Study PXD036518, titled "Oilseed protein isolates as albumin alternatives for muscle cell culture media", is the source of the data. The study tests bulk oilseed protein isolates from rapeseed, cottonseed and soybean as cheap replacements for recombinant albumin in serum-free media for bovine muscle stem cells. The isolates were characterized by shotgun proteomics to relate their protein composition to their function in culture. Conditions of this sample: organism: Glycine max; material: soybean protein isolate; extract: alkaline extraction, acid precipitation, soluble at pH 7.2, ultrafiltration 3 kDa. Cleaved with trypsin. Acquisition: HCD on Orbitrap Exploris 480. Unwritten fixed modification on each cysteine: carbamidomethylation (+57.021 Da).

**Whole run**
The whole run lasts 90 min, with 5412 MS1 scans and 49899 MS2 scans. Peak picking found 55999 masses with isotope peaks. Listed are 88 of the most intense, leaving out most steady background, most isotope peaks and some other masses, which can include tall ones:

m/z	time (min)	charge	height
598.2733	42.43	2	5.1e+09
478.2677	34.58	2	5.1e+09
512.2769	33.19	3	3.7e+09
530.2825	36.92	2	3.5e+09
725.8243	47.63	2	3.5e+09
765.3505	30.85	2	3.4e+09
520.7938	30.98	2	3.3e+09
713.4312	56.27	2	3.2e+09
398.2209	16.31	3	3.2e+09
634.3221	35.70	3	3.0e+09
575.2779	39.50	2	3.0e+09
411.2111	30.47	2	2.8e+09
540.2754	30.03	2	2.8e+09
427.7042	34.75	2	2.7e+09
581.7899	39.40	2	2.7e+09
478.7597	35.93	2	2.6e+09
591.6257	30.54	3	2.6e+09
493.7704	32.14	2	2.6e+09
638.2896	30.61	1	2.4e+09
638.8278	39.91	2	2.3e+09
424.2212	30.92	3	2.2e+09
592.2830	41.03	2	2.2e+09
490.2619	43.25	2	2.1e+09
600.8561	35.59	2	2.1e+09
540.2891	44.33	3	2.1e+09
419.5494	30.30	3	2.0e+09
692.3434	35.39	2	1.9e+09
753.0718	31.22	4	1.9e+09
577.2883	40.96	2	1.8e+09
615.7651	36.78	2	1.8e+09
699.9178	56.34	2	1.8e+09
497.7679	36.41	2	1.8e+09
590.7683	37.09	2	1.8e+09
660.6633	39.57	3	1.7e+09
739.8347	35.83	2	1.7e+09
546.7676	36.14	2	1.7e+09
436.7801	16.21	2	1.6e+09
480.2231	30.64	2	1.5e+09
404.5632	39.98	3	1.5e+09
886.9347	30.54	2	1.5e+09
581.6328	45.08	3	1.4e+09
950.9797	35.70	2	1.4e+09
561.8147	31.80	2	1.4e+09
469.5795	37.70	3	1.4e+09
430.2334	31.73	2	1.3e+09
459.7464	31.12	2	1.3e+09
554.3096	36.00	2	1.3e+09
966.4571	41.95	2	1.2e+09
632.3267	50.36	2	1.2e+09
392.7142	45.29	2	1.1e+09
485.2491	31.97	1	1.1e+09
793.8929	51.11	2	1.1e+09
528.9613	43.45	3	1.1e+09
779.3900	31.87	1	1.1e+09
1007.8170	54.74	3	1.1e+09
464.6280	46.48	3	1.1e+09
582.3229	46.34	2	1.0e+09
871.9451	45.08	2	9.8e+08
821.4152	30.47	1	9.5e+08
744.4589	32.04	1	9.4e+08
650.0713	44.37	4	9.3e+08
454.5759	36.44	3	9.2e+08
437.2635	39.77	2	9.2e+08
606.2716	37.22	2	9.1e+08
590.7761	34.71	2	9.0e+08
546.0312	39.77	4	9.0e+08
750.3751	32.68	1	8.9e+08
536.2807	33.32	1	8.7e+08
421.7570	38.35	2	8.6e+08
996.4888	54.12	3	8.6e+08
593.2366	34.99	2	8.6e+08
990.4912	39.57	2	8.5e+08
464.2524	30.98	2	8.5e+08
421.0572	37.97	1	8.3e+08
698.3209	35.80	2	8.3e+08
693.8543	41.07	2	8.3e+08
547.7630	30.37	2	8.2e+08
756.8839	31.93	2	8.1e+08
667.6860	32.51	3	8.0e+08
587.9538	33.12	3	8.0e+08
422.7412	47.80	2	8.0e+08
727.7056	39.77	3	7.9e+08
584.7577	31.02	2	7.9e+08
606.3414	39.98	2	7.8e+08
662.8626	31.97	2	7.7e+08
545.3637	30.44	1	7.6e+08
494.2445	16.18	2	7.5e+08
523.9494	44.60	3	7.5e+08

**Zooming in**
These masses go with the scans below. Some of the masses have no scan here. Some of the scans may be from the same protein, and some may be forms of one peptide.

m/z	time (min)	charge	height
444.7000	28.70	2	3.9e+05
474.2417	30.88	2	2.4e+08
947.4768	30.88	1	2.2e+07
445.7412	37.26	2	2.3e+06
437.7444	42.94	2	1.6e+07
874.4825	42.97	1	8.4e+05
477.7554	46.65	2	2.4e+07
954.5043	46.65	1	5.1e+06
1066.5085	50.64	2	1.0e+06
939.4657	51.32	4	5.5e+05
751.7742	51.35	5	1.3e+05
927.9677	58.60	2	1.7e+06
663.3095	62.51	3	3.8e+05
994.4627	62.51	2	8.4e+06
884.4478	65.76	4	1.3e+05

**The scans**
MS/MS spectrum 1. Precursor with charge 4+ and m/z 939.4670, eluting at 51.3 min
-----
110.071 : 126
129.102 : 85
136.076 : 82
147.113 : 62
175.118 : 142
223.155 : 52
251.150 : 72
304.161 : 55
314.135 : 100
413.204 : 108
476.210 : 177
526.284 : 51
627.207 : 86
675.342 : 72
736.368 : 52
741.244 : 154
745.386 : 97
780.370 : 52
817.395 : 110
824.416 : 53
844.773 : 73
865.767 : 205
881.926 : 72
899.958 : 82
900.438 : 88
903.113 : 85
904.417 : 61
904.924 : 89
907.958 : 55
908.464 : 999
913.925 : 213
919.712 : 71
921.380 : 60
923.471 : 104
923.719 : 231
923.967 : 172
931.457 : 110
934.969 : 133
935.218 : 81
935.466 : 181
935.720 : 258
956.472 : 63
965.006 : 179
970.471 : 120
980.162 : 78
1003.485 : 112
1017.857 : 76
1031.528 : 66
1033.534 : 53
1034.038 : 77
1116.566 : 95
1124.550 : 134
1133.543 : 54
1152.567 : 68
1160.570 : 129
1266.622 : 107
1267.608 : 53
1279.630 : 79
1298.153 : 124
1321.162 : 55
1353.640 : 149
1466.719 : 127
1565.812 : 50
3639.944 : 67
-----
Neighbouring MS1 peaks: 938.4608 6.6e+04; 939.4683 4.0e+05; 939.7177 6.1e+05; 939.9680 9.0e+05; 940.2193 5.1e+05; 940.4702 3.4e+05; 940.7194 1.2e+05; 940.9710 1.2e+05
Fragment matches: 147.113 [y1] | 904.417 [y7] | 1003.485 [y8] | 1116.566 [y9] | 1279.630 [y10] | 745.386 [y12^2] | 824.416 [y14^2] | 908.464 [y16^2] | 965.006 [y17^2] | 1033.534 [y18^2] | 1298.153 [y23^2] | 865.767 [y23^3] | 980.162 [y26^3] | 1017.857 [y27^3] | 817.395 [b7] | 1031.528 [b9] | 1160.570 [b10] | 913.925 [b16^2] | 970.471 [b17^2] | 1133.543 [b21^2] | 129.102 [y1-H2O] | 899.958 [y16-NH3^2] | 900.438 [b8-H2O] | 904.924 [b16-H2O^2] | 1124.550 [b21-H2O^2] | 923.471 [parent-CH4SO^4] | 934.969 [parent-H2O^4] | 935.218 [parent-NH3^4] | 223.155 [internal-IH-CO] | 251.150 [internal-IH] | 110.071 [imm. H] | 136.076 [imm. Y] | 923.719 [parent-CH4SO^4 iso1] | 923.967 [parent-CH4SO^4 iso2] | 935.466 [parent-NH3^4 iso1] | 935.720 [parent-NH3^4 iso2] | 1034.038 [y18^2 iso1]
Likeliest peptide: ESETEKITLEPGDM[+15.9949]IHIPAGTPLYIVNRDENEK
Assignment confidence: 0.90

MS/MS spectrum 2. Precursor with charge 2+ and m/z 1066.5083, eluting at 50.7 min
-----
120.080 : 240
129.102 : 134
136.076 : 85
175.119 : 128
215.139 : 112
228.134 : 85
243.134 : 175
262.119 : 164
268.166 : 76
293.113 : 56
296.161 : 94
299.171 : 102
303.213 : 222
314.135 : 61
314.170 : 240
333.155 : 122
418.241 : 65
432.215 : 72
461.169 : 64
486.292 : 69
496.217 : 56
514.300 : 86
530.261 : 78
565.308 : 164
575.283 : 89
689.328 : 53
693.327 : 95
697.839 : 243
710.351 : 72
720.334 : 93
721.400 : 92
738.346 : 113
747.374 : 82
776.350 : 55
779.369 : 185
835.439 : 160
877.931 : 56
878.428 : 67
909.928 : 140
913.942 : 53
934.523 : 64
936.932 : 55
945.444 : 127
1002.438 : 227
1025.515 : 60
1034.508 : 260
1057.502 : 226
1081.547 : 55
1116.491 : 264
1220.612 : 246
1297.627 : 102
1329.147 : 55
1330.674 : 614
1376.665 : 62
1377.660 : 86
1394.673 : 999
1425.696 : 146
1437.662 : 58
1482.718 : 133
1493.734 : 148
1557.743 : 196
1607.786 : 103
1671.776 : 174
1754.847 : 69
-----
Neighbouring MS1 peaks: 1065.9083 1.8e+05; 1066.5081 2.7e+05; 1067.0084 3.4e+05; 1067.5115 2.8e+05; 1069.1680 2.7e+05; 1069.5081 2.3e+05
Fragment matches: 303.213 [y2] | 418.241 [y3] | 565.308 [y4] | 721.400 [y6] | 835.439 [y7] | 1081.547 [y9] | 1297.627 [y11] | 1394.673 [y12] | 697.839 [y12^2] | 1557.743 [y13] | 779.369 [y13^2] | 1671.776 [y14] | 909.928 [y15^2] | 945.444 [y16^2] | 243.134 [b2] | 314.170 [b3] | 575.283 [b5] | 738.346 [b6] | 129.102 [y1-H2O] | 1330.674 [y12-CH4SO] | 1376.665 [y12-H2O] | 1377.660 [y12-NH3] | 689.328 [y12-NH3^2] | 1493.734 [y13-CH4SO] | 747.374 [y13-CH4SO^2] | 1607.786 [y14-CH4SO] | 1754.847 [y15-CH4SO] | 877.931 [y15-CH4SO^2] | 936.932 [y16-NH3^2] | 296.161 [b3-H2O] | 720.334 [b6-H2O] | 215.139 [a2] | 710.351 [a6] | 1034.508 [parent-CH4SO^2] | 1057.502 [parent-H2O^2] | 262.119 [internal-FN] | 314.135 [internal-PSE] | 333.155 [internal-AFN] | 461.169 [internal-PSEM[+15.9949]] | 496.217 [internal-AFNY] | 120.080 [imm. F] | 136.076 [imm. Y] | 878.428 [y15-CH4SO^2 iso1]
Likeliest peptide: ELAFNYPSEM[+15.9949]VNGVFDRK
Assignment confidence: 0.99

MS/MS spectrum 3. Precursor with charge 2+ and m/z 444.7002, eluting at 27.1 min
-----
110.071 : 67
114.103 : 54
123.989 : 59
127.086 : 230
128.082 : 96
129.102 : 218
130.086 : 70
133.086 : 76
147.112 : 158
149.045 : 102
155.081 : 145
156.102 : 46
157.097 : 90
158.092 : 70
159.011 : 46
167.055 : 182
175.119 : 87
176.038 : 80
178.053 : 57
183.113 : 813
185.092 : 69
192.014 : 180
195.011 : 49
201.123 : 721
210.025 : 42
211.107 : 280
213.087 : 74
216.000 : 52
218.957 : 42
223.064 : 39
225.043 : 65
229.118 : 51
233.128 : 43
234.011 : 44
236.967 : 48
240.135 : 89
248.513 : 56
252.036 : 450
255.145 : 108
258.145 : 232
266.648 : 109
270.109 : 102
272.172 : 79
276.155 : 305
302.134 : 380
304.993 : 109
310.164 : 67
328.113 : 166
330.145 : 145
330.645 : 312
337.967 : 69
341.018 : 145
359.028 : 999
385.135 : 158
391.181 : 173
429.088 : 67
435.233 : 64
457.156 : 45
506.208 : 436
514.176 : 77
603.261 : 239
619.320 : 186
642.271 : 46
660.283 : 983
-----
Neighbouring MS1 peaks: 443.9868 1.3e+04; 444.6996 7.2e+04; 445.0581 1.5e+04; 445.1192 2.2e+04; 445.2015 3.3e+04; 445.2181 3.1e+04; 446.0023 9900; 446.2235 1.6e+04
Fragment matches: 147.112 [y1] | 276.155 [y2] | 391.181 [y3] | 506.208 [y4] | 603.261 [y5] | 302.134 [y5^2] | 660.283 [y6] | 330.645 [y6^2] | 229.118 [b2] | 129.102 [y1-H2O] | 130.086 [y1-NH3] | 642.271 [y6-H2O] | 211.107 [b2-H2O] | 201.123 [a2] | 258.145 [a3] | 127.086 [internal-GP-CO] | 155.081 [internal-GP] | 157.097 [internal-VG] | 185.092 [internal-PD-CO] | 213.087 [internal-PD] | 270.109 [internal-GPD] | 328.113 [internal-PDD] | 385.135 [internal-GPDD] | 457.156 [internal-PDDE]
Likeliest peptide: EVGPDDEK
Assignment confidence: 0.99

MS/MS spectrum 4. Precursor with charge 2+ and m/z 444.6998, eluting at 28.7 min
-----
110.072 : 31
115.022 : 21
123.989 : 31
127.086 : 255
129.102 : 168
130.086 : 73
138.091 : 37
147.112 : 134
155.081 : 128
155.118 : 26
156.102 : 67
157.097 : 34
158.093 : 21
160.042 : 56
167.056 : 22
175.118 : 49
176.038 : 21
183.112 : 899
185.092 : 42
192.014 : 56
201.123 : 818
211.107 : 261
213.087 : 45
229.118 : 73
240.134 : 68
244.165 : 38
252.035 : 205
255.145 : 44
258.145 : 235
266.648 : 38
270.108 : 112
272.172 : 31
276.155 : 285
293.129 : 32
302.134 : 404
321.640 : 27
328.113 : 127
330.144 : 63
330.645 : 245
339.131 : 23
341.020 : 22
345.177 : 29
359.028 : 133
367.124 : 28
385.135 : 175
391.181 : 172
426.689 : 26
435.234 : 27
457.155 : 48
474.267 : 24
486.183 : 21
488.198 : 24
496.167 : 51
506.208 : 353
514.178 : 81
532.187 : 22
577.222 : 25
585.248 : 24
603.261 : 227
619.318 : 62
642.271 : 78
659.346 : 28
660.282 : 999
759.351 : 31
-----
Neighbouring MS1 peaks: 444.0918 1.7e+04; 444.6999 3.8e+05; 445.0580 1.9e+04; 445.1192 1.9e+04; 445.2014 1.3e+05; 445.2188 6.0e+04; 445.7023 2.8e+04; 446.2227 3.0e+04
Same precursor as scan 3, but 2 min later. Recurring here: that scan's y1, y2, y3, y4, y5, y5^2, y6 and y6^2.
Fragment matches: 147.112 [y1] | 276.155 [y2] | 391.181 [y3] | 506.208 [y4] | 603.261 [y5] | 302.134 [y5^2] | 660.282 [y6] | 330.645 [y6^2] | 759.351 [y7] | 229.118 [b2] | 129.102 [y1-H2O] | 130.086 [y1-NH3] | 488.198 [y4-H2O] | 585.248 [y5-H2O] | 293.129 [y5-H2O^2] | 642.271 [y6-H2O] | 321.640 [y6-H2O^2] | 211.107 [b2-H2O] | 201.123 [a2] | 258.145 [a3] | 127.086 [internal-GP-CO] | 155.081 [internal-GP] | 157.097 [internal-VG] | 185.092 [internal-PD-CO] | 213.087 [internal-PD] | 270.108 [internal-GPD] | 328.113 [internal-PDD] | 385.135 [internal-GPDD] | 457.155 [internal-PDDE]
Likeliest peptide: EVGPDDEK
Assignment confidence: 0.99

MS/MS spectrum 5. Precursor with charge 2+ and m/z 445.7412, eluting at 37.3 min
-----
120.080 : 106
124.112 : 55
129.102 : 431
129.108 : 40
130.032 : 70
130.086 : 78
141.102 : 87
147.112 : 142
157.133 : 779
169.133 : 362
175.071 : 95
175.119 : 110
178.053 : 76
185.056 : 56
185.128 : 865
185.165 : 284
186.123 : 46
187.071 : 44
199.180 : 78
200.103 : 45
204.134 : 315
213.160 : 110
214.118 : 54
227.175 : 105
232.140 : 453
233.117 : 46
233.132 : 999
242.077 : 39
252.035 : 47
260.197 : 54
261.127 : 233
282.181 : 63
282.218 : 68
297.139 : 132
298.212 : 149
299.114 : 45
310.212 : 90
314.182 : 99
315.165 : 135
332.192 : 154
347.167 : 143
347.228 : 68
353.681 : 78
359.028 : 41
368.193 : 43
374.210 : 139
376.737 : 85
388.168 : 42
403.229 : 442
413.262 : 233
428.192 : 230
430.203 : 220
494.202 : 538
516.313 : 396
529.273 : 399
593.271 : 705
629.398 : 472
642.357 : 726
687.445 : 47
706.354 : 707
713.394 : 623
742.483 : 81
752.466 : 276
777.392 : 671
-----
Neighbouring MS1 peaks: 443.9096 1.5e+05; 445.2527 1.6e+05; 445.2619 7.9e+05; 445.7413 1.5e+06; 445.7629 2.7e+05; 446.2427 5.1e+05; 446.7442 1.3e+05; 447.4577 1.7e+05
Fragment matches: 175.119 [y1] | 232.140 [y2] | 347.167 [y3] | 494.202 [y4] | 593.271 [y5] | 297.139 [y5^2] | 706.354 [y6] | 353.681 [y6^2] | 777.392 [y7] | 185.128 [b2] | 298.212 [b3] | 430.203 [y4-CH4SO] | 529.273 [y5-CH4SO] | 642.357 [y6-CH4SO] | 713.394 [y7-CH4SO] | 157.133 [a2]
Likeliest peptide: IALVM[+15.9949]DGR
Assignment confidence: 0.99

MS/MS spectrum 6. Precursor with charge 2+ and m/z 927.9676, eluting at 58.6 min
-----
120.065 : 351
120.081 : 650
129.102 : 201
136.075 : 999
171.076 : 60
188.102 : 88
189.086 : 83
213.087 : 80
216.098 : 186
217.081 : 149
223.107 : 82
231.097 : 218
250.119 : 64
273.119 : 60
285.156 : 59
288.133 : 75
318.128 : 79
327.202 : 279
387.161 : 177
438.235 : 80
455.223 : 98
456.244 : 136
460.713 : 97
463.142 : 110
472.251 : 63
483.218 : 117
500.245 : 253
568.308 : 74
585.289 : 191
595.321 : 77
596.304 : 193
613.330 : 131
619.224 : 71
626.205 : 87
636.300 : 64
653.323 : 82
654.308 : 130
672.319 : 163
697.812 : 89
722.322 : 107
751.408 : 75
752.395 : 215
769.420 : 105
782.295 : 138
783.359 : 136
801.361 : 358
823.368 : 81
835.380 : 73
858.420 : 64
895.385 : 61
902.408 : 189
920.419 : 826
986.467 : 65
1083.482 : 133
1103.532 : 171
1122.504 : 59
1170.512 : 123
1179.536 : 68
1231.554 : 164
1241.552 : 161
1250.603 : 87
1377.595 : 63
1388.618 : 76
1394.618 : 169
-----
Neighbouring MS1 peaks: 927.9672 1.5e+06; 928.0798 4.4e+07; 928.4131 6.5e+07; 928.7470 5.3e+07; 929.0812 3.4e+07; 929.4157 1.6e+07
Fragment matches: 1103.532 [y9] | 1250.603 [y10] | 752.395 [b6] | 120.081 [imm. F]
Likeliest peptide: KESLFFPFELPSEER
Assignment confidence: 0.60

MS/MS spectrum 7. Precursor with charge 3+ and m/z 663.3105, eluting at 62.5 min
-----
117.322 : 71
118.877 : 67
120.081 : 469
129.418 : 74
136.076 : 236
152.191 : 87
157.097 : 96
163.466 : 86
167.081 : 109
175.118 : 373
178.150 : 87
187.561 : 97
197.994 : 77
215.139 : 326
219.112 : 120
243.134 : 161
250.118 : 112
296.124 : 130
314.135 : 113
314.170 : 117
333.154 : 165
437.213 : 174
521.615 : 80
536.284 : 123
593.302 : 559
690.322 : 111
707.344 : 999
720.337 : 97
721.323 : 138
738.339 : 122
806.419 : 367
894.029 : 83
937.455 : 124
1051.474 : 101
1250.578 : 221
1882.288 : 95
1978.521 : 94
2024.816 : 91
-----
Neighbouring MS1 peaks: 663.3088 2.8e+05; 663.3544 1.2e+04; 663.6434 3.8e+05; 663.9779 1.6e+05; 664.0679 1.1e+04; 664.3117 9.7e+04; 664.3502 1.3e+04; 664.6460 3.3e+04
Against scan 2, the neutral mass is about 144.09 Da lighter. The peaks in common include scan 2's b2, b3 and b6. Moved by the same mass: that scan's y9 to 937.455 (y8 here), y12 to 1250.578 (y11 here).
Fragment matches: 175.118 [y1] | 437.213 [y3] | 219.112 [y3^2] | 536.284 [y4] | 593.302 [y5] | 707.344 [y6] | 806.419 [y7] | 937.455 [y8] | 1250.578 [y11] | 243.134 [b2] | 314.170 [b3] | 738.339 [b6] | 1051.474 [b9] | 690.322 [y6-NH3] | 720.337 [b6-H2O] | 721.323 [b6-NH3] | 215.139 [a2] | 157.097 [internal-GV] | 296.124 [internal-PSE-H2O] | 314.135 [internal-PSE] | 333.154 [internal-AFN] | 120.081 [imm. F] | 136.076 [imm. Y]
Likeliest peptide: ELAFNYPSEMVNGVFDR
Assignment confidence: 0.99

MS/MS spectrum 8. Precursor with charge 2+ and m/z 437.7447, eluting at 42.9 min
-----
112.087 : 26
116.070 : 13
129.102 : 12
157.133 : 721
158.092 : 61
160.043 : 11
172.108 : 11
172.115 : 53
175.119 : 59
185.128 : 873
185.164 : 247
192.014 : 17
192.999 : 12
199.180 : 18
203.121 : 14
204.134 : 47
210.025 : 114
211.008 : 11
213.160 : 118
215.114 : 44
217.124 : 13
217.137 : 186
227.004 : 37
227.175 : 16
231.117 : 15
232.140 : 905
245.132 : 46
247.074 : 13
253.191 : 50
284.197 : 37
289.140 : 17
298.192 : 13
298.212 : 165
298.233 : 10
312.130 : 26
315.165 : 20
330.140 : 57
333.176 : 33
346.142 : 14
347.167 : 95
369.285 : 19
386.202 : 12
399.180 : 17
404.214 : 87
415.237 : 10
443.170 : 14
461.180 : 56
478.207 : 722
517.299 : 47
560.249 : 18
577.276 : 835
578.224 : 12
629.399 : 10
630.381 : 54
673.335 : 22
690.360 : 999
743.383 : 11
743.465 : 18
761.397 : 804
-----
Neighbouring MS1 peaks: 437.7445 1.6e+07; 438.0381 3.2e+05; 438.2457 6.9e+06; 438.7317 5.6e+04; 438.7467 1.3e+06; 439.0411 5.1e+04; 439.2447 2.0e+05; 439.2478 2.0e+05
Compared with scan 5, this peptide measures about 15.99 Da lighter. Shared peaks include that scan's b2, b3, y1, y2 and y3. Moved by the same mass, divided by the ion's charge: scan 5's y4 to 478.207, y5 to 577.276, y5^2 to 289.140, y6 to 690.360, y7 to 761.397.
Fragment matches: 175.119 [y1] | 232.140 [y2] | 347.167 [y3] | 478.207 [y4] | 577.276 [y5] | 289.140 [y5^2] | 690.360 [y6] | 761.397 [y7] | 185.128 [b2] | 298.212 [b3] | 158.092 [y1-NH3] | 215.114 [y2-NH3] | 330.140 [y3-NH3] | 461.180 [y4-NH3] | 560.249 [y5-NH3] | 673.335 [y6-NH3] | 743.383 [y7-H2O] | 157.133 [a2] | 185.164 [internal-LV-CO] | 203.121 [internal-VM-CO] | 213.160 [internal-LV] | 231.117 [internal-VM] | 247.074 [internal-MD] | 284.197 [internal-ALV] | 346.142 [internal-VMD] | 415.237 [internal-ALVM] | 112.087 [imm. R-NH3]
Likeliest peptide: IALVMDGR
Assignment confidence: 0.99

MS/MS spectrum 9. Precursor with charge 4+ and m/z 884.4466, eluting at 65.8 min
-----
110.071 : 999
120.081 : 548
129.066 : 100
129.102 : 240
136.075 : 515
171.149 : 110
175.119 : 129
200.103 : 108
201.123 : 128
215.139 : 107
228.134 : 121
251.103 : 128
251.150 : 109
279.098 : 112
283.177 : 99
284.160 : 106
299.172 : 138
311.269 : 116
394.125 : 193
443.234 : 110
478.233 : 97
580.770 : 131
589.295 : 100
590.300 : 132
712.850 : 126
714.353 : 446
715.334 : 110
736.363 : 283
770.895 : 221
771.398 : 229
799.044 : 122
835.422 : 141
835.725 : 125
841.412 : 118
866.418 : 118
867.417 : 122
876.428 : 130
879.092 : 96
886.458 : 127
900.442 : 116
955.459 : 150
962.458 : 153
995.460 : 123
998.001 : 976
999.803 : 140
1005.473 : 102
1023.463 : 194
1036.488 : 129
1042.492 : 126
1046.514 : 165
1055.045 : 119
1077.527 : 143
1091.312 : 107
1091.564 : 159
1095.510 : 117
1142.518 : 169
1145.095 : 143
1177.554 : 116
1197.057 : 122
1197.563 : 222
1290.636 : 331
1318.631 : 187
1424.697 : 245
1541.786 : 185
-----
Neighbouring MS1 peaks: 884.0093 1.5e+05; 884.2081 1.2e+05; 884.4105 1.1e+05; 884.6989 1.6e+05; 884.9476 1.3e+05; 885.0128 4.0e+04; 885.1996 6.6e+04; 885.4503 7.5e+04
Fragment matches: 175.119 [y1] | 443.234 [y5] | 590.300 [y6] | 866.418 [y8] | 995.460 [y9] | 1142.518 [y10] | 1424.697 [y13] | 712.850 [y13^2] | 998.001 [y19^2] | 715.334 [b6] | 1046.514 [b9] | 1177.554 [b10] | 1290.636 [b11] | 714.353 [b12^2] | 770.895 [b13^2] | 580.770 [b10-NH3^2] | 251.150 [internal-LH] | 283.177 [internal-PGK] | 284.160 [internal-PVS] | 110.071 [imm. H] | 120.081 [imm. F] | 771.398 [b13^2 iso1] | 867.417 [y8 iso1]
Likeliest peptide: DENDKLFLAMLHIPVSVSTPGKFEEFFGPGGR
Assignment confidence: 0.90

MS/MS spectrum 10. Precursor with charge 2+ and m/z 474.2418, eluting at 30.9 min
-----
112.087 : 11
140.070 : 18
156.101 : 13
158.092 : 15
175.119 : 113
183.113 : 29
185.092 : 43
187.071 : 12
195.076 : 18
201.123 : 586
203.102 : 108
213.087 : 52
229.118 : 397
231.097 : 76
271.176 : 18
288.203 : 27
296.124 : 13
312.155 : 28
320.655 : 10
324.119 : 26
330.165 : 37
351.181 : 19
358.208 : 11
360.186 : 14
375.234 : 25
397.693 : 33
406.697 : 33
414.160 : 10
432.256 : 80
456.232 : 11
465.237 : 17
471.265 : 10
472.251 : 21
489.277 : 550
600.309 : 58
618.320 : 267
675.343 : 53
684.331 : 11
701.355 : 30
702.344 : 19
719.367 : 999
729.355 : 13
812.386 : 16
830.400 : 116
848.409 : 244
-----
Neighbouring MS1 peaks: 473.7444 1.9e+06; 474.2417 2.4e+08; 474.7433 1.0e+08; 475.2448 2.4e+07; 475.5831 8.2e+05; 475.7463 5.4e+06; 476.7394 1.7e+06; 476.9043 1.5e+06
Fragment matches: 175.119 [y1] | 288.203 [y2] | 375.234 [y3] | 432.256 [y4] | 489.277 [y5] | 618.320 [y6] | 719.367 [y7] | 360.186 [y7^2] | 848.409 [y8] | 229.118 [b2] | 330.165 [b3] | 158.092 [y1-NH3] | 271.176 [y2-NH3] | 358.208 [y3-NH3] | 471.265 [y5-H2O] | 472.251 [y5-NH3] | 600.309 [y6-H2O] | 701.355 [y7-H2O] | 702.344 [y7-NH3] | 351.181 [y7-H2O^2] | 830.400 [y8-H2O] | 312.155 [b3-H2O] | 201.123 [a2] | 465.237 [parent-H2O^2] | 187.071 [internal-EG] | 203.102 [internal-ET-CO] | 213.087 [internal-ET-H2O] | 231.097 [internal-ET] | 112.087 [imm. R-NH3]
Likeliest peptide: VETEGGSIR
Assignment confidence: 0.99

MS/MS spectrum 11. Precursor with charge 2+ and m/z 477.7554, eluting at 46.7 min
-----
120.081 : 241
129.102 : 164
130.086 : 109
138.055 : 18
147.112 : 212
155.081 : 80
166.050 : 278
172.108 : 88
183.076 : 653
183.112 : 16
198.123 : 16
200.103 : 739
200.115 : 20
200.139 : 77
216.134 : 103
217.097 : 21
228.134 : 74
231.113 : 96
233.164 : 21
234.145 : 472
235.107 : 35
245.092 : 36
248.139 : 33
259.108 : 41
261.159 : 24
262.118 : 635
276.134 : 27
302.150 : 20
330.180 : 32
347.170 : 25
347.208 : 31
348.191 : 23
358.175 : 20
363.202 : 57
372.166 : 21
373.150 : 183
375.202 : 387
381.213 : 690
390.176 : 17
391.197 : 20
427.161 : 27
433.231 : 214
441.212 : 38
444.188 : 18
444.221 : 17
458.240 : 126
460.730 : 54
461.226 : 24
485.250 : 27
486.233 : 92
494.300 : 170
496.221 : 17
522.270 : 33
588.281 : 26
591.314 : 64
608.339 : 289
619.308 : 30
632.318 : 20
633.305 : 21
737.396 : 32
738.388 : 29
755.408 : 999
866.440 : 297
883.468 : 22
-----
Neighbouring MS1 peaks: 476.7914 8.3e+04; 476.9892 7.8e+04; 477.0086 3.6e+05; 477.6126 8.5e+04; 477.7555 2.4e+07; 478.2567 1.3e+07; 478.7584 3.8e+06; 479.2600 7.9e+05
Fragment matches: 147.112 [y1] | 234.145 [y2] | 381.213 [y3] | 494.300 [y4] | 608.339 [y5] | 755.408 [y6] | 883.468 [y7] | 200.103 [b2] | 347.170 [b3] | 129.102 [y1-H2O] | 130.086 [y1-NH3] | 216.134 [y2-H2O] | 363.202 [y3-H2O] | 591.314 [y5-NH3] | 737.396 [y6-H2O] | 738.388 [y6-NH3] | 866.440 [y7-NH3] | 433.231 [y7-H2O^2] | 183.076 [b2-NH3] | 444.188 [b4-NH3] | 172.108 [a2] | 200.139 [internal-NI-CO] | 217.097 [internal-FS-H2O] | 228.134 [internal-NI] | 233.164 [internal-IF-CO] | 235.107 [internal-FS] | 248.139 [internal-QF-CO] | 261.159 [internal-IF] | 262.118 [internal-FN] | 276.134 [internal-QF] | 330.180 [internal-IFS-H2O] | 348.191 [internal-IFS] | 375.202 [internal-FNI] | 390.176 [internal-QFN] | 522.270 [internal-FNIF] | 120.081 [imm. F]
Likeliest peptide: AQFNIFSK
Assignment confidence: 0.99

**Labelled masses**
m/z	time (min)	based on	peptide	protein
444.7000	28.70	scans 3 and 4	EVGPDDEK	a variant or close relative of SBP
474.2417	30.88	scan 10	VETEGGSIR	a variant or close relative of SBP
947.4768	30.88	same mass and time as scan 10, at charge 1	VETEGGSIR	a variant or close relative of SBP
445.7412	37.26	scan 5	IALVM[+15.9949]DGR	a variant or close relative of SBP
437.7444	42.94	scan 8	IALVMDGR	a variant or close relative of SBP
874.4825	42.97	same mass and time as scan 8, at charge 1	IALVMDGR	a variant or close relative of SBP
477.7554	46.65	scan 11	AQFNIFSK	a variant or close relative of SBP
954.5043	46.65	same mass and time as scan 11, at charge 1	AQFNIFSK	a variant or close relative of SBP
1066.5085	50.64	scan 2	ELAFNYPSEM[+15.9949]VNGVFDRK	a variant or close relative of SBP
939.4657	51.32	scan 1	ESETEKITLEPGDM[+15.9949]IHIPAGTPLYIVNRDENEK	a variant or close relative of SBP
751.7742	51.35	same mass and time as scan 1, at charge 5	ESETEKITLEPGDM[+15.9949]IHIPAGTPLYIVNRDENEK	a variant or close relative of SBP
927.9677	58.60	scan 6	KESLFFPFELPSEER (uncertain)	a variant or close relative of SBP, if the peptide is right
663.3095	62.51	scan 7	ELAFNYPSEMVNGVFDR	a variant or close relative of SBP
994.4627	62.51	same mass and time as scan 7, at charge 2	ELAFNYPSEMVNGVFDR	a variant or close relative of SBP
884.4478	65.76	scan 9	DENDKLFLAMLHIPVSVSTPGKFEEFFGPGGR	a variant or close relative of SBP

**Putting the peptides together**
- Scans 1, 2, 3, 4, 5, 7, 8, 9, 10 and 11: 8 peptides of Sucrose-binding protein (SBP, Q04672) or of its close relatives. Scan 6 may belong here too.